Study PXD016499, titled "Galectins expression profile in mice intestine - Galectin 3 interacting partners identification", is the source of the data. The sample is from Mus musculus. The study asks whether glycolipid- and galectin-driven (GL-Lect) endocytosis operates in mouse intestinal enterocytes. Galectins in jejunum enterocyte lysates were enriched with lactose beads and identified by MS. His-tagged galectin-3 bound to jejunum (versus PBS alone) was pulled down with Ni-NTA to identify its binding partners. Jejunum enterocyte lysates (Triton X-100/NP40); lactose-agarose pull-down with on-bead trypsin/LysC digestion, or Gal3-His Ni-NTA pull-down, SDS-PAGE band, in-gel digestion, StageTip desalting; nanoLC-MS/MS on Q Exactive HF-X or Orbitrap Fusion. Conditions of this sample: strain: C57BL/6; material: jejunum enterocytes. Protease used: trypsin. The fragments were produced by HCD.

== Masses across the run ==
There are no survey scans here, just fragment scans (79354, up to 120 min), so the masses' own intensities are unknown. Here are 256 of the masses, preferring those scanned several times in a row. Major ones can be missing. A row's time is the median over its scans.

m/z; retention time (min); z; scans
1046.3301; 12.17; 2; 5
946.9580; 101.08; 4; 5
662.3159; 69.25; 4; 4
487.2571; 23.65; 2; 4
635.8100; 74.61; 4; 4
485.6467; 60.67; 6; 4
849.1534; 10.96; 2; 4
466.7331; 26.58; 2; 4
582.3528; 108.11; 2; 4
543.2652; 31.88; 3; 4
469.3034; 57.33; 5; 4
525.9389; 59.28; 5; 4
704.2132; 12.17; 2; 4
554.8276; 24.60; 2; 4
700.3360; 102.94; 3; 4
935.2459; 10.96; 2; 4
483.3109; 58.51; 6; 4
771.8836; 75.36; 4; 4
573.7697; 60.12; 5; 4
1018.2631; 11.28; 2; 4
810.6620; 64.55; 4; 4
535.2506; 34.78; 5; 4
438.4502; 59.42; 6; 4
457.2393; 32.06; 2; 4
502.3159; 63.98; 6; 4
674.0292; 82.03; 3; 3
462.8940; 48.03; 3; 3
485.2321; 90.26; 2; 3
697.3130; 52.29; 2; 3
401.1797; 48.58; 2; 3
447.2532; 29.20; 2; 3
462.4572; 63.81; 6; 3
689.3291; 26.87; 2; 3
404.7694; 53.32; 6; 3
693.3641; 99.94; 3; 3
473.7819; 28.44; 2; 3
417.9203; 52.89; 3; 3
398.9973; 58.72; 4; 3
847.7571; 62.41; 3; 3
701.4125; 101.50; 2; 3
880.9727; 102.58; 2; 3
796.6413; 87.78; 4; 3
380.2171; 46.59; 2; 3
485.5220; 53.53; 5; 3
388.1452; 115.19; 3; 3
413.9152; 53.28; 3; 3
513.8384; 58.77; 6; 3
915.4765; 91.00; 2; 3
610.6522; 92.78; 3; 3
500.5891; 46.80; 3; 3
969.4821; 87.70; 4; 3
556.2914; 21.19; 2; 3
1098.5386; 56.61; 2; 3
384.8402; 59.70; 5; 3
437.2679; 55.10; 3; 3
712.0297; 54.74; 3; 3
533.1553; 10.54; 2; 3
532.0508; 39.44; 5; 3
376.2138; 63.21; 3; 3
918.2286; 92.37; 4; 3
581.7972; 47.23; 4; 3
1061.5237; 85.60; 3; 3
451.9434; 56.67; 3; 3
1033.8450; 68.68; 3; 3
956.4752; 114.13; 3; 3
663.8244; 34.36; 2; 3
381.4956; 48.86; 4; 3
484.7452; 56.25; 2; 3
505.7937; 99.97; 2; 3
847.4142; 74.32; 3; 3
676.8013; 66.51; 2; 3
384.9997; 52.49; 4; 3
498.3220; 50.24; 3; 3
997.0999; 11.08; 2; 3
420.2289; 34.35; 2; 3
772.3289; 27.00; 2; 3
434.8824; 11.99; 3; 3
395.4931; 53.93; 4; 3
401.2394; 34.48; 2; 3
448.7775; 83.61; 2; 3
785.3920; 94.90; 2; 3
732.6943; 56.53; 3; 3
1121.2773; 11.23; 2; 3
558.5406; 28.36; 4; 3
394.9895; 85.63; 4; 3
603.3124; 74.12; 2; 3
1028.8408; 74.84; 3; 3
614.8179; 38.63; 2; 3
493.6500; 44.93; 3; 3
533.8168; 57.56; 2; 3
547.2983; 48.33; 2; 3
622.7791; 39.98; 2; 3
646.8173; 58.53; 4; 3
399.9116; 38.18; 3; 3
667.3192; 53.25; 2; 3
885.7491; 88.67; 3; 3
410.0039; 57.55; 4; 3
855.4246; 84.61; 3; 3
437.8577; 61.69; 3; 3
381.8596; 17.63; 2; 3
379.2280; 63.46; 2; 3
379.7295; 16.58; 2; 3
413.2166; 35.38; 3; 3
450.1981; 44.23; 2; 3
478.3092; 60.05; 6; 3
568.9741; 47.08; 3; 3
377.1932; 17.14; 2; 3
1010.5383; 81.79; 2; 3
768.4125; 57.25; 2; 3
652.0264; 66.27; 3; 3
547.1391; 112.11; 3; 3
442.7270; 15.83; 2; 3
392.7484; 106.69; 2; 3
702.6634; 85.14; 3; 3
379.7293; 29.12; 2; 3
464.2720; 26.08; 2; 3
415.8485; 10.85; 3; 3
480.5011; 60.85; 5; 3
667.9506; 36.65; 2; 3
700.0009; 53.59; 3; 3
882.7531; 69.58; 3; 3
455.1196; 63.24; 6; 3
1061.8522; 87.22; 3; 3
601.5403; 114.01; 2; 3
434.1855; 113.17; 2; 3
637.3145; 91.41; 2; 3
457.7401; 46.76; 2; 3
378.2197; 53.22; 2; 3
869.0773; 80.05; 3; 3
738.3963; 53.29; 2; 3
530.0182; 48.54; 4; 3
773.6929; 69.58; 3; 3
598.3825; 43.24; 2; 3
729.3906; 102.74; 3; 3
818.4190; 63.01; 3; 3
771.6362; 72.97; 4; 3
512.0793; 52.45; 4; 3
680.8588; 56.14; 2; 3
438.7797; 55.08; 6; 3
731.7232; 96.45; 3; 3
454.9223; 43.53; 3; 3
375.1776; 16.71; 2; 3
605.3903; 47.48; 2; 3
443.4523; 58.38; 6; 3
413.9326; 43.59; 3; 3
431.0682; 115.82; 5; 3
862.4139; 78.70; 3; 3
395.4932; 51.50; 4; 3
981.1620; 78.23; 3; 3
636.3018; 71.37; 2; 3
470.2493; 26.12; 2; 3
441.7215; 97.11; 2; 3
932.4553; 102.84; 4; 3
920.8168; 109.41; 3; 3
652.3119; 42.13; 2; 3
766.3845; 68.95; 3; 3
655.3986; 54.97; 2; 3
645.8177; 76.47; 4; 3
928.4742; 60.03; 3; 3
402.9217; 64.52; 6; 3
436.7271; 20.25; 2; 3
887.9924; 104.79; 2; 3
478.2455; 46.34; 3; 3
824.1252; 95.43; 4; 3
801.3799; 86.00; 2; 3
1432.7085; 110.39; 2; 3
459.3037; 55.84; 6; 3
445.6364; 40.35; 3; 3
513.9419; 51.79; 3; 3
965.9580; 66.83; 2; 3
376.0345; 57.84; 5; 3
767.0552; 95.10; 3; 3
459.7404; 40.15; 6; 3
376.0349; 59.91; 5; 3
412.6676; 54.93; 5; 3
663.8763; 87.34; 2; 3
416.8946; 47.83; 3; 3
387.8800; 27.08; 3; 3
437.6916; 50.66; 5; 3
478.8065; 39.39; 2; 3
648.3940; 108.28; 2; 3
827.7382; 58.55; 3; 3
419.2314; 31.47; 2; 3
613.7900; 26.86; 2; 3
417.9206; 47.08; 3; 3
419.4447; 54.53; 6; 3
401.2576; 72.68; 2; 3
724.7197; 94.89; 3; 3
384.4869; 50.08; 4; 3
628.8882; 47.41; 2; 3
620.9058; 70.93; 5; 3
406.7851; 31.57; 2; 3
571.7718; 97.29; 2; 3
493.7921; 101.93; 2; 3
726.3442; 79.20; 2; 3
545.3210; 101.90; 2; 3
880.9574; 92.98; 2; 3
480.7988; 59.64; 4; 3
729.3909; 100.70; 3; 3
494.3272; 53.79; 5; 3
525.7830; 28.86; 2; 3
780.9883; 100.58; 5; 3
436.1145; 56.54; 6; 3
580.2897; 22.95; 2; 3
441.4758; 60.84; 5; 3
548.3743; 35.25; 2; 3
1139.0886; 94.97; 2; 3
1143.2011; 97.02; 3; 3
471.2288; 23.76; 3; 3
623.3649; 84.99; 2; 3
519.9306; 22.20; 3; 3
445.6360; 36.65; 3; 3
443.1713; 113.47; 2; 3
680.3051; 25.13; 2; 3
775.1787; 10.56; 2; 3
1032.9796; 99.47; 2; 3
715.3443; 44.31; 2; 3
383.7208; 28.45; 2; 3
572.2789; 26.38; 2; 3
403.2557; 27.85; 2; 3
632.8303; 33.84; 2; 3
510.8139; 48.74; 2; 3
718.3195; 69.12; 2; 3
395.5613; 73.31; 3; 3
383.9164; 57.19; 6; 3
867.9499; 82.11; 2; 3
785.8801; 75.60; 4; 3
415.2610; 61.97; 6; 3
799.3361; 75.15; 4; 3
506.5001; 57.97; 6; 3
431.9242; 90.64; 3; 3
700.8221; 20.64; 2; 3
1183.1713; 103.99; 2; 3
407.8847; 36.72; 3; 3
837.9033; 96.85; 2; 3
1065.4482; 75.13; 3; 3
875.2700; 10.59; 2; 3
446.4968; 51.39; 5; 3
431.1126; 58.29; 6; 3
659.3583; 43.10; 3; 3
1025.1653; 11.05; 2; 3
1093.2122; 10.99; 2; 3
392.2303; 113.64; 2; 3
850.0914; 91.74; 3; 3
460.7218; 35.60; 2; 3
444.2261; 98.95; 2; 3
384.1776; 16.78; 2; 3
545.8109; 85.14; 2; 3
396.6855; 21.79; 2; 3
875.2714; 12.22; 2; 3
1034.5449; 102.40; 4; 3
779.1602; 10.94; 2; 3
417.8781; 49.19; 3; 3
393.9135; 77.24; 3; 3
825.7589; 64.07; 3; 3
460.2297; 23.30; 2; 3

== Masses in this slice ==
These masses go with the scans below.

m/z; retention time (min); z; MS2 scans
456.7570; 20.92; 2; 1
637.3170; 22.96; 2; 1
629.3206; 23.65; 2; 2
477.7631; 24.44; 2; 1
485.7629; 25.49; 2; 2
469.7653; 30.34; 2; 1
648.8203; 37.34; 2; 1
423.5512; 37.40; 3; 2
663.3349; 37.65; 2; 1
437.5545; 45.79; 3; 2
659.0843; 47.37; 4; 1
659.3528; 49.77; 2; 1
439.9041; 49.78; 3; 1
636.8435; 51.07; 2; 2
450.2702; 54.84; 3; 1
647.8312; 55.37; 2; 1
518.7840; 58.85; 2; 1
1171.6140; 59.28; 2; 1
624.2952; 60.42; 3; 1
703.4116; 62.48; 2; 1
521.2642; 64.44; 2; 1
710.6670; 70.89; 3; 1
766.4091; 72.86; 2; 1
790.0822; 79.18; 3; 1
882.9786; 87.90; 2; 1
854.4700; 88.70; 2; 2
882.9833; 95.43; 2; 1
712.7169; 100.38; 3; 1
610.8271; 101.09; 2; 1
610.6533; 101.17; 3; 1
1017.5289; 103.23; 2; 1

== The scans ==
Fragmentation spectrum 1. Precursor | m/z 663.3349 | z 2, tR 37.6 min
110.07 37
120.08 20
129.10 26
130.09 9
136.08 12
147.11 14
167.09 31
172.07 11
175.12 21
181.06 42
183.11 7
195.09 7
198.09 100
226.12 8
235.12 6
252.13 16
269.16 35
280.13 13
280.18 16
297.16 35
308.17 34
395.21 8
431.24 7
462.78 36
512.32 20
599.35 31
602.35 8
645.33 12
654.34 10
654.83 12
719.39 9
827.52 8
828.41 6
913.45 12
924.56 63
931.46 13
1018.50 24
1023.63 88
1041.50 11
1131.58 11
Best candidate: (cam)-HLSPDGQYVPR
Confidence: tentative, 45%
Competing matches: H(cam)LSPDGQYVPR [tentative, 45%]
The peaks do not settle the modification site.
Labelled peaks, taking the likeliest candidate: 110.07 is H immonium, 136.08 is Y immonium, 167.09 is a(1), 175.12 is y(1), 195.09 is b(1), 280.18 is a(2), 308.17 is b(2), 395.21 is b(3), 645.33 is y(5)-NH3, 654.34 is prec-H2O^2, 654.83 is prec-NH3^2, 719.39 is y(6), 913.45 is y(8)-H2O, 931.46 is y(8), 1018.50 is y(9), 1131.58 is y(10)

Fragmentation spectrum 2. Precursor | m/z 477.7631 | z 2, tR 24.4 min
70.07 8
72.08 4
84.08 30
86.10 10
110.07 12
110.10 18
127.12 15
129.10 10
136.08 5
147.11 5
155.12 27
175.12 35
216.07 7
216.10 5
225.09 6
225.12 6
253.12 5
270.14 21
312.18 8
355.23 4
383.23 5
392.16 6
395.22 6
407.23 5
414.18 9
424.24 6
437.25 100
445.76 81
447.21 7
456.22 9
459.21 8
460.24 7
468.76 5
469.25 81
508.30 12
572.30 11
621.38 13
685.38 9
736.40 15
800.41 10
Best candidate: (+26)-KDILM(ox)HR
Confidence: good, 85%
Labelled peaks: 84.08 is K-NH3 immonium, 86.10 is L/I immonium, 110.07 is H immonium, 127.12 is a(1), 155.12 is b(1), 175.12 is y(1), 253.12 is b(2)-NH3, 270.14 is b(2), 312.18 is y(2), 355.23 is a(3), 383.23 is b(3), 395.22 is y(3)-CH4SO, 445.76 is prec-CH4SO^2, 459.21 is y(3), 468.76 is prec-H2O^2, 469.25 is prec-NH3^2, 508.30 is y(4)-CH4SO, 572.30 is y(4), 621.38 is y(5)-CH4SO, 685.38 is y(5), 800.41 is y(6)

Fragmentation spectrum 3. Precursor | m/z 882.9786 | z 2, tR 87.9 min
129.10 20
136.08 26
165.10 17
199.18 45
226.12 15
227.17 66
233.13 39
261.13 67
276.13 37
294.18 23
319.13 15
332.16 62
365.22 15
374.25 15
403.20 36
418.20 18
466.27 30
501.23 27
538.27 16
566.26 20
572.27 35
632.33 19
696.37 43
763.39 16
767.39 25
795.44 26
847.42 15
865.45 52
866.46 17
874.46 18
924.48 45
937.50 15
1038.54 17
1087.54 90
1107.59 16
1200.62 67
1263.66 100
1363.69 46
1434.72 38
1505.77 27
Best candidate: ILFQPQTAVYE(cam)SLAK
Confidence: fair, 70%
Labelled peaks: 129.10 is y(1)-H2O, 136.08 is Y immonium, 199.18 is a(2), 227.17 is b(2), 374.25 is b(3), 632.33 is y(11)^2, 696.37 is y(12)^2, 767.39 is y(6), 866.46 is y(7), 874.46 is prec-NH3^2, 937.50 is y(8), 1038.54 is y(9), 1263.66 is y(11), 1434.72 is b(12)

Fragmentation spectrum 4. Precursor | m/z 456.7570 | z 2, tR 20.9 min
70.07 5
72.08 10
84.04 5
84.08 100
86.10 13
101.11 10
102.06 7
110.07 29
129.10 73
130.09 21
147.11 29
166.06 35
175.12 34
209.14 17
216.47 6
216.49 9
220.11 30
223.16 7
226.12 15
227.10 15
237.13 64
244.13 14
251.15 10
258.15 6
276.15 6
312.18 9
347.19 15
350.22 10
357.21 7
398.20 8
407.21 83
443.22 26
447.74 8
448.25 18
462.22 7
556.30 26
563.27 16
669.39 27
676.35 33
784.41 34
Best candidate: KDILMHR
Confidence: firm, 99%
Labelled peaks: 84.08 is K-NH3 immonium, 86.10 is L/I immonium, 101.11 is a(1), 110.07 is H immonium, 175.12 is y(1), 226.12 is b(2)-H2O, 227.10 is b(2)-NH3, 244.13 is b(2), 312.18 is y(2), 357.21 is b(3), 443.22 is y(3), 448.25 is prec-NH3^2, 556.30 is y(4), 669.39 is y(5), 784.41 is y(6)
Another precursor seems to contribute: VHLTDAEK, charge 2, m/z 456.74; its peaks: 147.11 is y(1), 237.13 is b(2), 276.15 is y(2), 347.19 is y(3), 350.22 is b(3), 462.22 is y(4), 563.27 is y(5), 676.35 is y(6)

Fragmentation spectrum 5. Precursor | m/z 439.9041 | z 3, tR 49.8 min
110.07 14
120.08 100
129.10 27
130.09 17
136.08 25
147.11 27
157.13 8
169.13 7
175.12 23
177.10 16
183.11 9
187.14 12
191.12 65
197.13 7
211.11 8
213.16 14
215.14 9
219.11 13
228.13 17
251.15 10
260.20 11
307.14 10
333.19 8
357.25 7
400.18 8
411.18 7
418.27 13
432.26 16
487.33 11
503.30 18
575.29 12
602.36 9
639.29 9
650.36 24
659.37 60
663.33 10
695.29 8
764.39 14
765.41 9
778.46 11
Best candidate: LHC(cam)FQTLTGIK
Confidence: firm, 99%
Labelled peaks: 110.07 is H immonium, 120.08 is F immonium, 129.10 is y(1)-H2O, 130.09 is y(1)-NH3, 147.11 is y(1), 251.15 is b(2), 260.20 is y(2), 411.18 is b(3), 418.27 is y(4)

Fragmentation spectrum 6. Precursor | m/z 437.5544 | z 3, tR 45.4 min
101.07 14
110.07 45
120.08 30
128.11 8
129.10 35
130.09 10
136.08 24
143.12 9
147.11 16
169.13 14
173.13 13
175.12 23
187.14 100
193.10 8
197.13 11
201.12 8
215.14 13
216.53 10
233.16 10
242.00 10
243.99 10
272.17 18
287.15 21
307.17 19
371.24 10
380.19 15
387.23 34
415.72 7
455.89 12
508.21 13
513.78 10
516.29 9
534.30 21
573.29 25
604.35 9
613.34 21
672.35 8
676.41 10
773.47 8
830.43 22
Best candidate: (ac)-HLSPDGQYVPR
Confidence: good, 85%
Labelled peaks: 101.07 is Q immonium, 110.07 is H immonium, 136.08 is Y immonium, 175.12 is y(1), 272.17 is y(2), 371.24 is y(3), 380.19 is b(3), 534.30 is y(4)

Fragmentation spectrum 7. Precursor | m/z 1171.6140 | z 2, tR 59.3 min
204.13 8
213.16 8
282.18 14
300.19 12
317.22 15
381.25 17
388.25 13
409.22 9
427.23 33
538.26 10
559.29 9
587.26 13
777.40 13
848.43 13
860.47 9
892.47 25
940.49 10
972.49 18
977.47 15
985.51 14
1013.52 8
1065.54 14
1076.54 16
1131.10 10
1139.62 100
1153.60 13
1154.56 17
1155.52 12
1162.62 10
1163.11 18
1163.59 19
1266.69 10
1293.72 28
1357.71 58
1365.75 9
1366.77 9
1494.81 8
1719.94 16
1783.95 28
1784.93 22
Best candidate: VLSVC(cam)PSNKPAIVEAGGM(ox)QALGK
Confidence: firm, 99%
Labelled peaks: 204.13 is y(2), 213.16 is b(2), 282.18 is b(3)-H2O, 300.19 is b(3), 317.22 is y(3), 381.25 is b(4)-H2O, 388.25 is y(4), 427.23 is internal PSNK, 559.29 is b(5), 777.40 is y(8), 848.43 is y(9), 860.47 is y(18)-CH4SO^2, 892.47 is y(18)^2, 940.49 is y(19)-CH4SO^2, 972.49 is y(19)^2, 977.47 is y(10), 985.51 is b(9), 1013.52 is b(20)^2, 1065.54 is y(21)^2, 1076.54 is y(11), 1139.62 is prec-CH4SO^2, 1153.60 is b(11), 1162.62 is prec-H2O^2, 1163.11 is prec-NH3^2, 1266.69 is b(12), 1293.72 is y(14)-CH4SO, 1357.71 is y(14), 1365.75 is b(13), 1494.81 is b(14), 1719.94 is y(18)-CH4SO, 1783.95 is y(18)

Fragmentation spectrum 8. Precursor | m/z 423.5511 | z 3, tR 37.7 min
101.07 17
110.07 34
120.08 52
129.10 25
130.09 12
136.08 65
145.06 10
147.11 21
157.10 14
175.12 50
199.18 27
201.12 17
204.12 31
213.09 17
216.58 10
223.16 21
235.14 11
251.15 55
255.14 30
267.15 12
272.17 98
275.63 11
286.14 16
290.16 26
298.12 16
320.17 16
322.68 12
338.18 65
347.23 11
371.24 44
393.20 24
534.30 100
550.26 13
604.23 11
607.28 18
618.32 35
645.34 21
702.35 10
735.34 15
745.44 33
Against scan 6, the neutral mass is about 42.01 Da lighter. The peaks in common include scan 6's y(1), y(2), y(3) and y(4). Shifted by that mass: scan 6's b(3) to 338.18.
Best candidate: HLSPDGQYVPR
Confidence: firm, 99%
Labelled peaks: 101.07 is Q immonium, 110.07 is H immonium, 136.08 is Y immonium, 175.12 is y(1), 201.12 is internal LS, 213.09 is internal PD, 223.16 is a(2), 251.15 is b(2), 255.14 is y(2)-NH3, 272.17 is y(2), 275.63 is b(5)^2, 320.17 is b(3)-H2O, 338.18 is b(3), 371.24 is y(3), 534.30 is y(4), 550.26 is b(5), 607.28 is b(6), 645.34 is y(5)-NH3, 702.35 is y(6)-NH3, 735.34 is b(7)

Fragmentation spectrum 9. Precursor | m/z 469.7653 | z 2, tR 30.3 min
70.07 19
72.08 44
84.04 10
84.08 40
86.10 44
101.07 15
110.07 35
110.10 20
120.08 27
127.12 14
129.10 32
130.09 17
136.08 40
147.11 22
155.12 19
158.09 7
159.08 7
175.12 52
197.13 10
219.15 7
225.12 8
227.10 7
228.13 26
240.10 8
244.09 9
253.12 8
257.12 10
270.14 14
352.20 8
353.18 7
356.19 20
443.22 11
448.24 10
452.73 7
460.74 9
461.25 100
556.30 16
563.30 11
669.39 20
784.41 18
Compared with scan 2, the neutral mass is about 16.00 Da lighter. Shared peaks include that scan's b(1), b(2) and y(1). Shifted by that mass: scan 2's y(3) to 443.22, y(4) to 556.30, y(5) to 669.39, y(6) to 784.41.
Best candidate: (+26)-KDILMHR
Confidence: good, 85%
Labelled peaks: 84.08 is K-NH3 immonium, 86.10 is L/I immonium, 110.07 is H immonium, 127.12 is a(1), 155.12 is b(1), 158.09 is y(1)-NH3, 175.12 is y(1), 253.12 is b(2)-NH3, 270.14 is b(2), 443.22 is y(3), 461.25 is prec-NH3^2, 556.30 is y(4), 669.39 is y(5), 784.41 is y(6)

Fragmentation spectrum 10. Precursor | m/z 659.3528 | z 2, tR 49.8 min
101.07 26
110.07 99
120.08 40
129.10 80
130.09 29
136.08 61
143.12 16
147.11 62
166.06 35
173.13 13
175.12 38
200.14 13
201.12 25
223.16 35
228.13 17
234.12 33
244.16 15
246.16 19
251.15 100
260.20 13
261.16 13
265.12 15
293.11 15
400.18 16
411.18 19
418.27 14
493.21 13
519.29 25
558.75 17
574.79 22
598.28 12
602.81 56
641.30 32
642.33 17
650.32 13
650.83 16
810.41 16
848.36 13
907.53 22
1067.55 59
The same neutral mass as scan 5, in a different charge state and at about the same time. The peaks in common include that scan's b(2), b(3), y(1), y(2) and y(4).
Best candidate: LHC(cam)FQTLTGIK
Confidence: firm, 99%
Labelled peaks: 101.07 is Q immonium, 110.07 is H immonium, 120.08 is F immonium, 129.10 is y(1)-H2O, 130.09 is y(1)-NH3, 147.11 is y(1), 223.16 is a(2), 251.15 is b(2), 260.20 is y(2), 411.18 is b(3), 418.27 is y(4), 602.81 is y(10)^2, 650.83 is prec-NH3^2, 907.53 is y(8), 1067.55 is y(9)

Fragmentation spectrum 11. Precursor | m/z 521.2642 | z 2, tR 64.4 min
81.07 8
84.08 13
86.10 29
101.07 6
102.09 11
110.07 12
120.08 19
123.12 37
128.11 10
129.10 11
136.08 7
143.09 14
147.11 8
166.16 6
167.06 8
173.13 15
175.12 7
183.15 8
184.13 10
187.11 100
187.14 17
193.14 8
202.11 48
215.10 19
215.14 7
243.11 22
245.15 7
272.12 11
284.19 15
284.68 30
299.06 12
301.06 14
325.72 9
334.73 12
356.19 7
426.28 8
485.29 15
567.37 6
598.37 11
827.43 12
Best candidate: DVGAETLLHS
Confidence: tentative, 55%
Labelled peaks: 86.10 is L/I immonium, 110.07 is H immonium, 187.11 is a(2), 215.10 is b(2), 243.11 is y(2), 272.12 is b(3), 356.19 is y(3), 827.43 is y(8)

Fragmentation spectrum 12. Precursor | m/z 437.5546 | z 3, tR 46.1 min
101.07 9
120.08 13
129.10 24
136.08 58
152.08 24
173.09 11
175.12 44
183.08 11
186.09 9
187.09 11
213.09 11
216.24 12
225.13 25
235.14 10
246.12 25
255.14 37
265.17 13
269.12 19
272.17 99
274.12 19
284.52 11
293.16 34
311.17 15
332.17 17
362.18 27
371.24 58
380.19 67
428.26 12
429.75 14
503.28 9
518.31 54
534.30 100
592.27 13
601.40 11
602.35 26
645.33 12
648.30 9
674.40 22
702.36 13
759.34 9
The same precursor as scan 6. Recurring here: scan 6's b(3), y(1), y(2), y(3) and y(4).
Best candidate: (ac)-HLSPDGQYVPR
Confidence: fair, 80%
Labelled peaks: 101.07 is Q immonium, 136.08 is Y immonium, 152.08 is a(1), 175.12 is y(1), 186.09 is internal GQ, 213.09 is internal PD, 255.14 is y(2)-NH3, 265.17 is a(2), 272.17 is y(2), 293.16 is b(2), 362.18 is b(3)-H2O, 371.24 is y(3), 380.19 is b(3), 534.30 is y(4), 592.27 is b(5), 645.33 is y(5)-NH3, 702.36 is y(6)-NH3, 759.34 is b(7)-H2O

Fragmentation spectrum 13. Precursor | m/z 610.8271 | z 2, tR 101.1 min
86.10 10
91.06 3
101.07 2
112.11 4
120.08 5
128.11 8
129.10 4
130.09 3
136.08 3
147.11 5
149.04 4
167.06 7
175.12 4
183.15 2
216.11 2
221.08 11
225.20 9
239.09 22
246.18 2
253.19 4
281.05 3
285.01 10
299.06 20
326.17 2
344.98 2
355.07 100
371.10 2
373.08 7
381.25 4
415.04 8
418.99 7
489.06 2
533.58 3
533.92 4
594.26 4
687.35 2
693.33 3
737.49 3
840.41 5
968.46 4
Best candidate: (+26)-LLQFVTGTC(cam)R
Confidence: fair, 75%
Labelled peaks: 86.10 is L/I immonium, 101.07 is Q immonium, 112.11 is a(1), 120.08 is F immonium, 175.12 is y(1), 225.20 is a(2), 253.19 is b(2), 381.25 is b(3), 594.26 is y(5), 693.33 is y(6), 840.41 is y(7), 968.46 is y(8)

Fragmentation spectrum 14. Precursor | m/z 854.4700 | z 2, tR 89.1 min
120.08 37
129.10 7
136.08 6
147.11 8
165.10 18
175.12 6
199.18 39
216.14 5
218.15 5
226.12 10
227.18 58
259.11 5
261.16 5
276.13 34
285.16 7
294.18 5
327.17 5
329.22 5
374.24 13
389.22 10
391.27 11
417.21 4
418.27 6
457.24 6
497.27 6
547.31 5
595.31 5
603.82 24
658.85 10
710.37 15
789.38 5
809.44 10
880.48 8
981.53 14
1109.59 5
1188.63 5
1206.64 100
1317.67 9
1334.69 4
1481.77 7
Best candidate: ILFQPQTAVYESLAK
Confidence: firm, 99%
Labelled peaks: 120.08 is F immonium, 129.10 is y(1)-H2O, 136.08 is Y immonium, 147.11 is y(1), 199.18 is a(2), 218.15 is y(2), 226.12 is internal QP, 227.18 is b(2), 261.16 is internal LF, 276.13 is internal FQ, 327.17 is internal PQT, 374.24 is b(3), 389.22 is internal LFQ, 418.27 is y(4), 497.27 is internal PQTAV, 547.31 is y(5), 595.31 is y(11)-NH3^2, 603.82 is y(11)^2, 658.85 is y(12)-H2O^2, 710.37 is y(6), 809.44 is y(7), 880.48 is y(8), 981.53 is y(9), 1109.59 is y(10), 1188.63 is y(11)-H2O, 1206.64 is y(11), 1317.67 is y(12)-NH3, 1334.69 is y(12), 1481.77 is y(13)

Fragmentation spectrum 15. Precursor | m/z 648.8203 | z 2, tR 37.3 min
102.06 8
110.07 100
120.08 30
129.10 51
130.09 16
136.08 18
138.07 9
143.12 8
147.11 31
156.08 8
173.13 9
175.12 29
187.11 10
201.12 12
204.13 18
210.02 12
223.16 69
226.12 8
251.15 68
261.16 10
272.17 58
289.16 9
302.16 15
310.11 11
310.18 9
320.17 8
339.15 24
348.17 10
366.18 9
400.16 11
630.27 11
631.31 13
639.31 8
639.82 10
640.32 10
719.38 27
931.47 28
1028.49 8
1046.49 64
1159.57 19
Against scan 8, this peptide measures about 27.99 Da heavier. Recurring here: that scan's b(2), y(1) and y(2). Shifted by that mass: that scan's b(3) to 366.18.
Best candidate: HLS(fo)PDGQYVPR
Confidence: good, 90%
Labelled peaks: 110.07 is H immonium, 136.08 is Y immonium, 175.12 is y(1), 223.16 is a(2), 251.15 is b(2), 272.17 is y(2), 348.17 is b(3)-H2O, 366.18 is b(3), 639.82 is prec-H2O^2, 640.32 is prec-H2O^2 iso1, 719.38 is y(6), 931.47 is y(8), 1046.49 is y(9), 1159.57 is y(10)

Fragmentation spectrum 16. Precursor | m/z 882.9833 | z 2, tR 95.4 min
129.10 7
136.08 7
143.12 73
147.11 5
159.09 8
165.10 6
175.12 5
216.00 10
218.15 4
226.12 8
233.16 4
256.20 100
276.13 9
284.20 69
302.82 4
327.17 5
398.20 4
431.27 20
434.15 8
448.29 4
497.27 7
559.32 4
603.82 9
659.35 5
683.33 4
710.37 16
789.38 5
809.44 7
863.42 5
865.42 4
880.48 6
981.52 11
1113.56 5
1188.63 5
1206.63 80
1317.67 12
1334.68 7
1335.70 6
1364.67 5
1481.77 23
Compared with scan 14, this peptide measures about 57.03 Da heavier. The peaks in common include that scan's y(6), y(7), y(8), y(9), y(11), y(11)^2, y(12) and y(13). Shifted by that mass: that scan's b(2) to 284.20, b(3) to 431.27.
Best candidate: (cam)-ILFQPQTAVYESLAK
Confidence: fair, 65%
Labelled peaks: 129.10 is y(1)-H2O, 136.08 is Y immonium, 143.12 is a(1), 147.11 is y(1), 218.15 is y(2), 226.12 is internal QP, 256.20 is a(2), 276.13 is internal FQ, 284.20 is b(2), 327.17 is internal PQT, 398.20 is internal PQTA, 431.27 is b(3), 497.27 is internal PQTAV, 559.32 is b(4), 603.82 is y(11)^2, 710.37 is y(6), 809.44 is y(7), 880.48 is y(8), 981.52 is y(9), 1188.63 is y(11)-H2O, 1206.63 is y(11), 1317.67 is y(12)-NH3, 1334.68 is y(12), 1481.77 is y(13)

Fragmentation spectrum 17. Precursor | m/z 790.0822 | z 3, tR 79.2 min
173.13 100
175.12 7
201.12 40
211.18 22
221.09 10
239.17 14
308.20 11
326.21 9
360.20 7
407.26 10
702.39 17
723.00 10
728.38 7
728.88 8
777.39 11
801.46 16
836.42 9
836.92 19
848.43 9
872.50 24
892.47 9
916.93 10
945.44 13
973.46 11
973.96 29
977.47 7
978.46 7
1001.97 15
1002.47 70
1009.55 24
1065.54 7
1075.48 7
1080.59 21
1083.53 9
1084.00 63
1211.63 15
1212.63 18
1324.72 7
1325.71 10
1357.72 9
Best candidate: (+26)-VLSVC(cam)PSNKPAIVEAGGM(ox)QALGK
Confidence: tentative, 40%
Labelled peaks: 211.18 is a(2), 239.17 is b(2), 308.20 is b(3)-H2O, 326.21 is b(3), 407.26 is b(4)-H2O, 777.39 is y(8), 848.43 is y(9), 892.47 is y(18)^2, 977.47 is y(10), 1065.54 is y(21)^2, 1357.72 is y(14)

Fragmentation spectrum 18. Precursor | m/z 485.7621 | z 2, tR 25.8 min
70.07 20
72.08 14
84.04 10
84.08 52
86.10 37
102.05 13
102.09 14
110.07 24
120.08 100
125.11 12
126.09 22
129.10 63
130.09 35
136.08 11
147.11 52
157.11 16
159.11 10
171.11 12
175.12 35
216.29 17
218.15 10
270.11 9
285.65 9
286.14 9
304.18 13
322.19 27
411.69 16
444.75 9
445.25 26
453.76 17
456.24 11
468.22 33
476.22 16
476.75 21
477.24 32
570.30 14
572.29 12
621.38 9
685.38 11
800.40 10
Best candidate: (ac)-KDILM(ox)HR
Confidence: speculative, 30%
Labelled peaks: 84.08 is K-NH3 immonium, 86.10 is L/I immonium, 110.07 is H immonium, 157.11 is y(1)-H2O, 171.11 is b(1), 175.12 is y(1), 286.14 is b(2), 453.76 is prec-CH4SO^2, 476.75 is prec-H2O^2, 477.24 is prec-NH3^2, 572.29 is y(4), 621.38 is y(5)-CH4SO, 685.38 is y(5), 800.40 is y(6)

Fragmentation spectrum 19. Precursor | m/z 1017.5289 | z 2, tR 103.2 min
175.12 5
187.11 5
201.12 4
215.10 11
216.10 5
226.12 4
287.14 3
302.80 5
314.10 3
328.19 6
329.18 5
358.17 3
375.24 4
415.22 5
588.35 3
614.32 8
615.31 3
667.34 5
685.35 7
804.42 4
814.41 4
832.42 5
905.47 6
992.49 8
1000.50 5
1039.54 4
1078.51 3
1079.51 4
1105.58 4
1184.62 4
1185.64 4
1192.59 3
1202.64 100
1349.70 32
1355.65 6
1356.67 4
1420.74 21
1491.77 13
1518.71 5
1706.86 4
Best candidate: DVLSQAAFPLSTSENVLSR
Confidence: firm, 99%
Labelled peaks: 175.12 is y(1), 187.11 is a(2), 201.12 is internal LS, 215.10 is b(2), 216.10 is internal SQ, 287.14 is internal SQA, 328.19 is b(3), 329.18 is internal LSQ, 358.17 is internal SQAA, 375.24 is y(3), 415.22 is b(4), 588.35 is y(5), 614.32 is b(6), 667.34 is b(7)-H2O, 685.35 is b(7), 804.42 is y(7), 814.41 is b(8)-H2O, 832.42 is b(8), 905.47 is y(8), 992.49 is y(9), 1105.58 is y(10), 1184.62 is y(11)-H2O, 1202.64 is y(11), 1349.70 is y(12), 1420.74 is y(13), 1491.77 is y(14), 1706.86 is y(16)

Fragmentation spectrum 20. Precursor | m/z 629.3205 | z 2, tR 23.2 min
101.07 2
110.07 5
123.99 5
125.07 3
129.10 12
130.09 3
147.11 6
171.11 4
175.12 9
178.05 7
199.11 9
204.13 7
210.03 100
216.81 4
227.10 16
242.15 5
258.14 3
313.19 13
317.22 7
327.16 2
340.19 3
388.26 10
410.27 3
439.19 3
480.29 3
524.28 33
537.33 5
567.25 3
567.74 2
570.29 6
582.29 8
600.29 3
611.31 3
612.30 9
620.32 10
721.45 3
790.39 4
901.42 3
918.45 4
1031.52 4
Best candidate: (+26)-EALQEKEEQK
Confidence: tentative, 40%
Labelled peaks: 101.07 is Q immonium, 129.10 is y(1)-H2O, 130.09 is y(1)-NH3, 147.11 is y(1), 199.11 is a(2), 227.10 is b(2), 258.14 is y(2)-NH3, 340.19 is b(3), 620.32 is prec-H2O^2, 790.39 is y(6), 901.42 is y(7)-NH3, 918.45 is y(7), 1031.52 is y(8)

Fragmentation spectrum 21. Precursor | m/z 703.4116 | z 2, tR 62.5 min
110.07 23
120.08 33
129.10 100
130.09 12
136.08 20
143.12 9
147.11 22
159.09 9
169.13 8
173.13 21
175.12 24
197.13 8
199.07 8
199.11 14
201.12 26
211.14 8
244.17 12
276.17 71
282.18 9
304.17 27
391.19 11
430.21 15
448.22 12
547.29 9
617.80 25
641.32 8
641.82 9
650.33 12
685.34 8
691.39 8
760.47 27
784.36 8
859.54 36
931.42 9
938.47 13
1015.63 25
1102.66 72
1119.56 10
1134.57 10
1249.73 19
Best candidate: (cam)-VFSGVVSTGLKVR
Confidence: fair, 80%
Labelled peaks: 120.08 is F immonium, 129.10 is a(1), 175.12 is y(1), 276.17 is a(2), 304.17 is b(2), 391.19 is b(3), 430.21 is b(4)-H2O, 448.22 is b(4), 547.29 is b(5), 760.47 is y(7), 859.54 is y(8), 1015.63 is y(10), 1102.66 is y(11), 1249.73 is y(12)

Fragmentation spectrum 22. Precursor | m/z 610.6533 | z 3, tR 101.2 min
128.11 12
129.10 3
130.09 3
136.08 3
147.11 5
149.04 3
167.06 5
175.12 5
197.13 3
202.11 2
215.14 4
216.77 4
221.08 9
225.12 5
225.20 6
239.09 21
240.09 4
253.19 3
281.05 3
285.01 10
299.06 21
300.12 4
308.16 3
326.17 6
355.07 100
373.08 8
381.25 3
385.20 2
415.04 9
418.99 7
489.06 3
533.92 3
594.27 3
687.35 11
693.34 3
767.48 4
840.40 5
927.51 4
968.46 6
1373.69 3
Best candidate: (ac)-LSTLPSDFC(cam)GLTHLVK
Confidence: tentative, 40%
Labelled peaks: 128.11 is a(1), 129.10 is y(1)-H2O, 130.09 is y(1)-NH3, 147.11 is y(1), 215.14 is a(2), 225.12 is b(2)-H2O, 326.17 is b(3)-H2O, 687.35 is y(12)^2, 927.51 is y(8), 1373.69 is y(12)

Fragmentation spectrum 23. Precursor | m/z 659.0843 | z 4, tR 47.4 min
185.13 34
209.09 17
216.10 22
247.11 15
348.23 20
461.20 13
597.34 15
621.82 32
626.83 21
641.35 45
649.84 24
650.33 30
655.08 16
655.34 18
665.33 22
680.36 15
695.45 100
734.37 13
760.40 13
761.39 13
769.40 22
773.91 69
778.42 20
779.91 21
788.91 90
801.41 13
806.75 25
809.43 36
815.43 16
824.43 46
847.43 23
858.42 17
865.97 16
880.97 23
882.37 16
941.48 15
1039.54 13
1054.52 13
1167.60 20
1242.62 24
Best candidate: SQEEERPVVIHSPGFYTGRPGYK
Confidence: good, 90%
Labelled peaks: 216.10 is b(2), 621.82 is y(11)^2, 665.33 is y(12)^2, 760.40 is y(7)-H2O, 761.39 is y(7)-NH3, 778.42 is y(7), 806.75 is y(21)^3, 941.48 is y(8), 1054.52 is b(9), 1167.60 is b(10), 1242.62 is y(11)

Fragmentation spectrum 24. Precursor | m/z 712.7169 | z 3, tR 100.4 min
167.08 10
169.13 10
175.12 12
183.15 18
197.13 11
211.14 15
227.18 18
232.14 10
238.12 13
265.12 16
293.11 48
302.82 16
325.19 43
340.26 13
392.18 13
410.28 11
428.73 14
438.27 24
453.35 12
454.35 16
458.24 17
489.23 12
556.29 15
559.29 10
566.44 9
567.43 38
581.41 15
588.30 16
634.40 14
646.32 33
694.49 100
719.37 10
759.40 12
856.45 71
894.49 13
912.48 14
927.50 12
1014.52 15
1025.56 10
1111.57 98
Best candidate: YEVPVPLNIPSAPLSTPEGR
Confidence: firm, 99%
Labelled peaks: 169.13 is internal VP-CO, 175.12 is y(1), 183.15 is internal PL-CO, 197.13 is internal VP, 211.14 is internal PL, 232.14 is y(2), 265.12 is a(2), 293.11 is b(2), 325.19 is internal PLN, 392.18 is b(3), 428.73 is y(8)^2, 438.27 is internal PLNI, 458.24 is y(4), 489.23 is b(4), 556.29 is y(11)^2, 559.29 is y(5), 588.30 is b(5), 646.32 is y(6), 759.40 is y(7), 856.45 is y(8), 912.48 is b(8), 1014.52 is y(10), 1025.56 is b(9), 1111.57 is y(11)

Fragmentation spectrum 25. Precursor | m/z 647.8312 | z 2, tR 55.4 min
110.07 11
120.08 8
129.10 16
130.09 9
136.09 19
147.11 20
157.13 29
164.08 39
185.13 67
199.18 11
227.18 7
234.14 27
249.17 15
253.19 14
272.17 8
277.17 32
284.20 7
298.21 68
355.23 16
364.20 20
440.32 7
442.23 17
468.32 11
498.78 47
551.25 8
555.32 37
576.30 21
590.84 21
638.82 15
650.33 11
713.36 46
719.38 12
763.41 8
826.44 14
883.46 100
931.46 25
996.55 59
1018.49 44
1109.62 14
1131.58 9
Against scan 8, this peptide measures about 26.02 Da heavier. The peaks in common include that scan's y(2). Shifted by that mass: that scan's b(2) to 277.17, b(3) to 364.20.
Best candidate: (+26)-HLSPDGQYVPR
Confidence: fair, 75%
Labelled peaks: 110.07 is H immonium, 136.09 is a(1), 164.08 is b(1), 249.17 is a(2), 272.17 is y(2), 277.17 is b(2), 364.20 is b(3), 719.38 is y(6), 931.46 is y(8), 1018.49 is y(9), 1131.58 is y(10)

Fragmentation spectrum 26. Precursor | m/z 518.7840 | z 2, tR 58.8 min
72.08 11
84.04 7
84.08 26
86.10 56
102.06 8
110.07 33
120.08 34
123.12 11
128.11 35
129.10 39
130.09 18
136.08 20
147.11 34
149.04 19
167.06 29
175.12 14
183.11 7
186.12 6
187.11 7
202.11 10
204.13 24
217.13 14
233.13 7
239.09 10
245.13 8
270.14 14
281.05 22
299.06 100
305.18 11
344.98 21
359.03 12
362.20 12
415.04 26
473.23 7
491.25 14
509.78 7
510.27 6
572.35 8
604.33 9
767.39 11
Best candidate: (ac)-RLLFC(cam)TGK
Confidence: fair, 80%
Labelled peaks: 84.08 is K-NH3 immonium, 86.10 is L/I immonium, 120.08 is F immonium, 129.10 is y(1)-H2O, 130.09 is y(1)-NH3, 147.11 is y(1), 186.12 is y(2)-H2O, 187.11 is y(2)-NH3, 204.13 is y(2), 305.18 is y(3), 509.78 is prec-H2O^2, 510.27 is prec-NH3^2, 572.35 is b(4)

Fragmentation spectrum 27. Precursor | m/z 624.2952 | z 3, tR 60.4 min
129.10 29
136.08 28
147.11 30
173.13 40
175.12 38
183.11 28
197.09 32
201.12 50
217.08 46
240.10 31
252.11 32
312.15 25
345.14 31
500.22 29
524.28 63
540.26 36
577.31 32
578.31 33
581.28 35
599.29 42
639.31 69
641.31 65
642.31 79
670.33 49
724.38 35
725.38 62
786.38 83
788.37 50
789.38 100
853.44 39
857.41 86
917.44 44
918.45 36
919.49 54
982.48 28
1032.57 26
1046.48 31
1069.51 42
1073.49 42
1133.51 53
Best candidate: NHFTVAQSEAFDSVYR
Confidence: firm, 99%
Labelled peaks: 136.08 is Y immonium, 175.12 is y(1), 252.11 is b(2), 345.14 is internal QSE, 500.22 is b(4), 524.28 is y(4), 581.28 is b(5)-H2O, 599.29 is b(5), 639.31 is y(5), 670.33 is b(6), 786.38 is y(6), 857.41 is y(7), 1073.49 is y(9)

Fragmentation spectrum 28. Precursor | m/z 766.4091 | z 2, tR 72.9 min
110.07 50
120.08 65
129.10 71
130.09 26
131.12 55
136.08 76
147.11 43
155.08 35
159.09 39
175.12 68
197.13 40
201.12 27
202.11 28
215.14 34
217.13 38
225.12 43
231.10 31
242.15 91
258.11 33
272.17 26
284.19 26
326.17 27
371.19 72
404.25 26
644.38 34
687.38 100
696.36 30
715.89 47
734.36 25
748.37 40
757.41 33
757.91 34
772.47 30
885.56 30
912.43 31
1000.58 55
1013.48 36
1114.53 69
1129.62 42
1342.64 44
Best candidate: TGPFEDLKENLIR
Confidence: firm, 99%
Labelled peaks: 120.08 is F immonium, 175.12 is y(1), 644.38 is y(5), 687.38 is y(11)^2, 715.89 is y(12)^2, 757.41 is prec-H2O^2, 757.91 is prec-NH3^2, 772.47 is y(6), 885.56 is y(7), 1000.58 is y(8), 1129.62 is y(9)

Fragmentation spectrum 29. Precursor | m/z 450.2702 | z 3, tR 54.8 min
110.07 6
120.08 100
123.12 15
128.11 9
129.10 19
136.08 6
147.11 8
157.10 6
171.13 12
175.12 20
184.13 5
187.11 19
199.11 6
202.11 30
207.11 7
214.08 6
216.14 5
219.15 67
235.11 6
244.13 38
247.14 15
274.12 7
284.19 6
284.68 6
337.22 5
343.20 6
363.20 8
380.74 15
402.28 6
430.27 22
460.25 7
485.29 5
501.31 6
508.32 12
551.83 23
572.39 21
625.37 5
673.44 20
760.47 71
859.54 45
Best candidate: VFSGVVSTGLKVR
Confidence: firm, 99%
Labelled peaks: 120.08 is F immonium, 129.10 is internal GV-CO, 157.10 is internal GV, 175.12 is y(1), 187.11 is internal VS, 207.11 is internal FS-CO, 219.15 is a(2), 235.11 is internal FS, 244.13 is internal SGV, 247.14 is b(2), 337.22 is y(6)^2, 343.20 is internal SGVV, 380.74 is y(7)^2, 402.28 is y(3), 430.27 is y(8)^2, 508.32 is y(10)^2, 551.83 is y(11)^2, 572.39 is y(5), 625.37 is y(12)^2, 673.44 is y(6), 760.47 is y(7), 859.54 is y(8)

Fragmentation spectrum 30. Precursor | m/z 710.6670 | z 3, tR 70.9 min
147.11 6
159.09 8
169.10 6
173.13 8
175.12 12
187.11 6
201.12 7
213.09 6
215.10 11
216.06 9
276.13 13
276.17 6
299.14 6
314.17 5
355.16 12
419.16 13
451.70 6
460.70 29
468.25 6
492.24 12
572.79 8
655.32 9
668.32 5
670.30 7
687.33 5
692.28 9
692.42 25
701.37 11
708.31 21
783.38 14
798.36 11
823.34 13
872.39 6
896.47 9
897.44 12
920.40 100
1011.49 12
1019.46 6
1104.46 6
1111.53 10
Best candidate: VDVPAADLSDQVPDTDSETR
Confidence: firm, 99%
Labelled peaks: 169.10 is internal PA, 173.13 is internal LS-CO, 175.12 is y(1), 187.11 is a(2), 201.12 is internal LS, 213.09 is internal PD, 215.10 is b(2), 276.17 is y(2), 314.17 is b(3), 355.16 is internal PAAD, 451.70 is y(8)-H2O^2, 460.70 is y(8)^2, 468.25 is internal PAADL, 492.24 is y(4), 668.32 is b(7), 708.31 is y(6), 823.34 is y(7), 920.40 is y(8), 1019.46 is y(9), 1111.53 is b(11)

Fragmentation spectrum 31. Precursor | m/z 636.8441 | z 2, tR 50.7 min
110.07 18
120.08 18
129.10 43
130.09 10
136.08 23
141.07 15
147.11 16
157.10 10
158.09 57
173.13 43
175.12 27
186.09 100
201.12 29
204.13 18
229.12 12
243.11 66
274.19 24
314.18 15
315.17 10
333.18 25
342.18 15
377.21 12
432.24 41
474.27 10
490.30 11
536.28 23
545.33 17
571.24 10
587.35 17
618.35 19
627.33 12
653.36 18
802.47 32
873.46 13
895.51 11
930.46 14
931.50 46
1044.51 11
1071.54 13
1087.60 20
Best candidate: NAGVEGSLIVE(cam)K
Confidence: fair, 75%
Labelled peaks: 129.10 is y(1)-H2O, 130.09 is y(1)-NH3, 147.11 is y(1), 157.10 is internal GV, 158.09 is a(2), 173.13 is internal SL-CO, 186.09 is b(2), 201.12 is internal SL, 229.12 is internal VE, 243.11 is b(3), 314.18 is a(4), 315.17 is y(2)-H2O, 333.18 is y(2), 342.18 is b(4), 432.24 is y(3), 545.33 is y(4), 802.47 is y(7), 931.50 is y(8), 1087.60 is y(10)

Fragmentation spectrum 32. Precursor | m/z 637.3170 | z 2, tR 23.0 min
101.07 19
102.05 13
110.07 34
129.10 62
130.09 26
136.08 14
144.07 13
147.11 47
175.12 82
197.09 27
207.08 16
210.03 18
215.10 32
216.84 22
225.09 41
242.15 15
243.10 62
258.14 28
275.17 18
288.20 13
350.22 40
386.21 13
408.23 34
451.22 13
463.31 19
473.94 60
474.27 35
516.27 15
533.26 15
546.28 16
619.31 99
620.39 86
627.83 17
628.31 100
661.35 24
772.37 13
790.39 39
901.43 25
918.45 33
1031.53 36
Best candidate: (ac)-EALQEKEEQK
Confidence: fair, 75%
Labelled peaks: 101.07 is Q immonium, 102.05 is E immonium, 129.10 is y(1)-H2O, 130.09 is y(1)-NH3, 144.07 is a(1), 147.11 is y(1), 215.10 is a(2), 225.09 is b(2)-H2O, 242.15 is internal LQ, 243.10 is b(2), 258.14 is y(2)-NH3, 275.17 is y(2), 386.21 is y(3)-H2O, 451.22 is y(7)-NH3^2, 516.27 is y(8)^2, 533.26 is y(4), 628.31 is prec-H2O^2, 661.35 is y(5), 772.37 is y(6)-H2O, 790.39 is y(6), 901.43 is y(7)-NH3, 918.45 is y(7), 1031.53 is y(8)

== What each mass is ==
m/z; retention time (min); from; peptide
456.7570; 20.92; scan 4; KDILMHR
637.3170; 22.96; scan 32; (ac)-EALQEKEEQK (uncertain)
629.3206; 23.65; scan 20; (+26)-EALQEKEEQK (only a guess)
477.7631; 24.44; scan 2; (+26)-KDILM(ox)HR
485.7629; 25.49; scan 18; (ac)-KDILM(ox)HR (only a guess)
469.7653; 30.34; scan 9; (+26)-KDILMHR
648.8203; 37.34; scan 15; HLS(fo)PDGQYVPR
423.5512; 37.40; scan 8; HLSPDGQYVPR
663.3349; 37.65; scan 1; (cam)-HLSPDGQYVPR (site uncertain)
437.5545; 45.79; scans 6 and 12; (ac)-HLSPDGQYVPR
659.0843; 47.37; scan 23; SQEEERPVVIHSPGFYTGRPGYK
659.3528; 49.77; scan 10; LHC(cam)FQTLTGIK
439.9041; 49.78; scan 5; LHC(cam)FQTLTGIK
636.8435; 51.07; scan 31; NAGVEGSLIVE(cam)K (uncertain)
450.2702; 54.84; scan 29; VFSGVVSTGLKVR
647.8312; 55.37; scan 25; (+26)-HLSPDGQYVPR (uncertain)
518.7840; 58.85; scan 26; (ac)-RLLFC(cam)TGK (uncertain)
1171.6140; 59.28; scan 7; VLSVC(cam)PSNKPAIVEAGGM(ox)QALGK
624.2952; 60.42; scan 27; NHFTVAQSEAFDSVYR
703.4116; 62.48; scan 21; (cam)-VFSGVVSTGLKVR (uncertain)
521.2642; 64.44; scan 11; DVGAETLLHS (uncertain)
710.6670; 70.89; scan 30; VDVPAADLSDQVPDTDSETR
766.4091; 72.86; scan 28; TGPFEDLKENLIR
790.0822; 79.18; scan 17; (+26)-VLSVC(cam)PSNKPAIVEAGGM(ox)QALGK (only a guess)
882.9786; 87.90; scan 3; ILFQPQTAVYE(cam)SLAK (uncertain)
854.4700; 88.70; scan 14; ILFQPQTAVYESLAK
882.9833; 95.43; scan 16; (cam)-ILFQPQTAVYESLAK (uncertain)
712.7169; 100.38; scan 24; YEVPVPLNIPSAPLSTPEGR
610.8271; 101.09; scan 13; (+26)-LLQFVTGTC(cam)R (uncertain)
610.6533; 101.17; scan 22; (ac)-LSTLPSDFC(cam)GLTHLVK (only a guess)
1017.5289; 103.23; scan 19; DVLSQAAFPLSTSENVLSR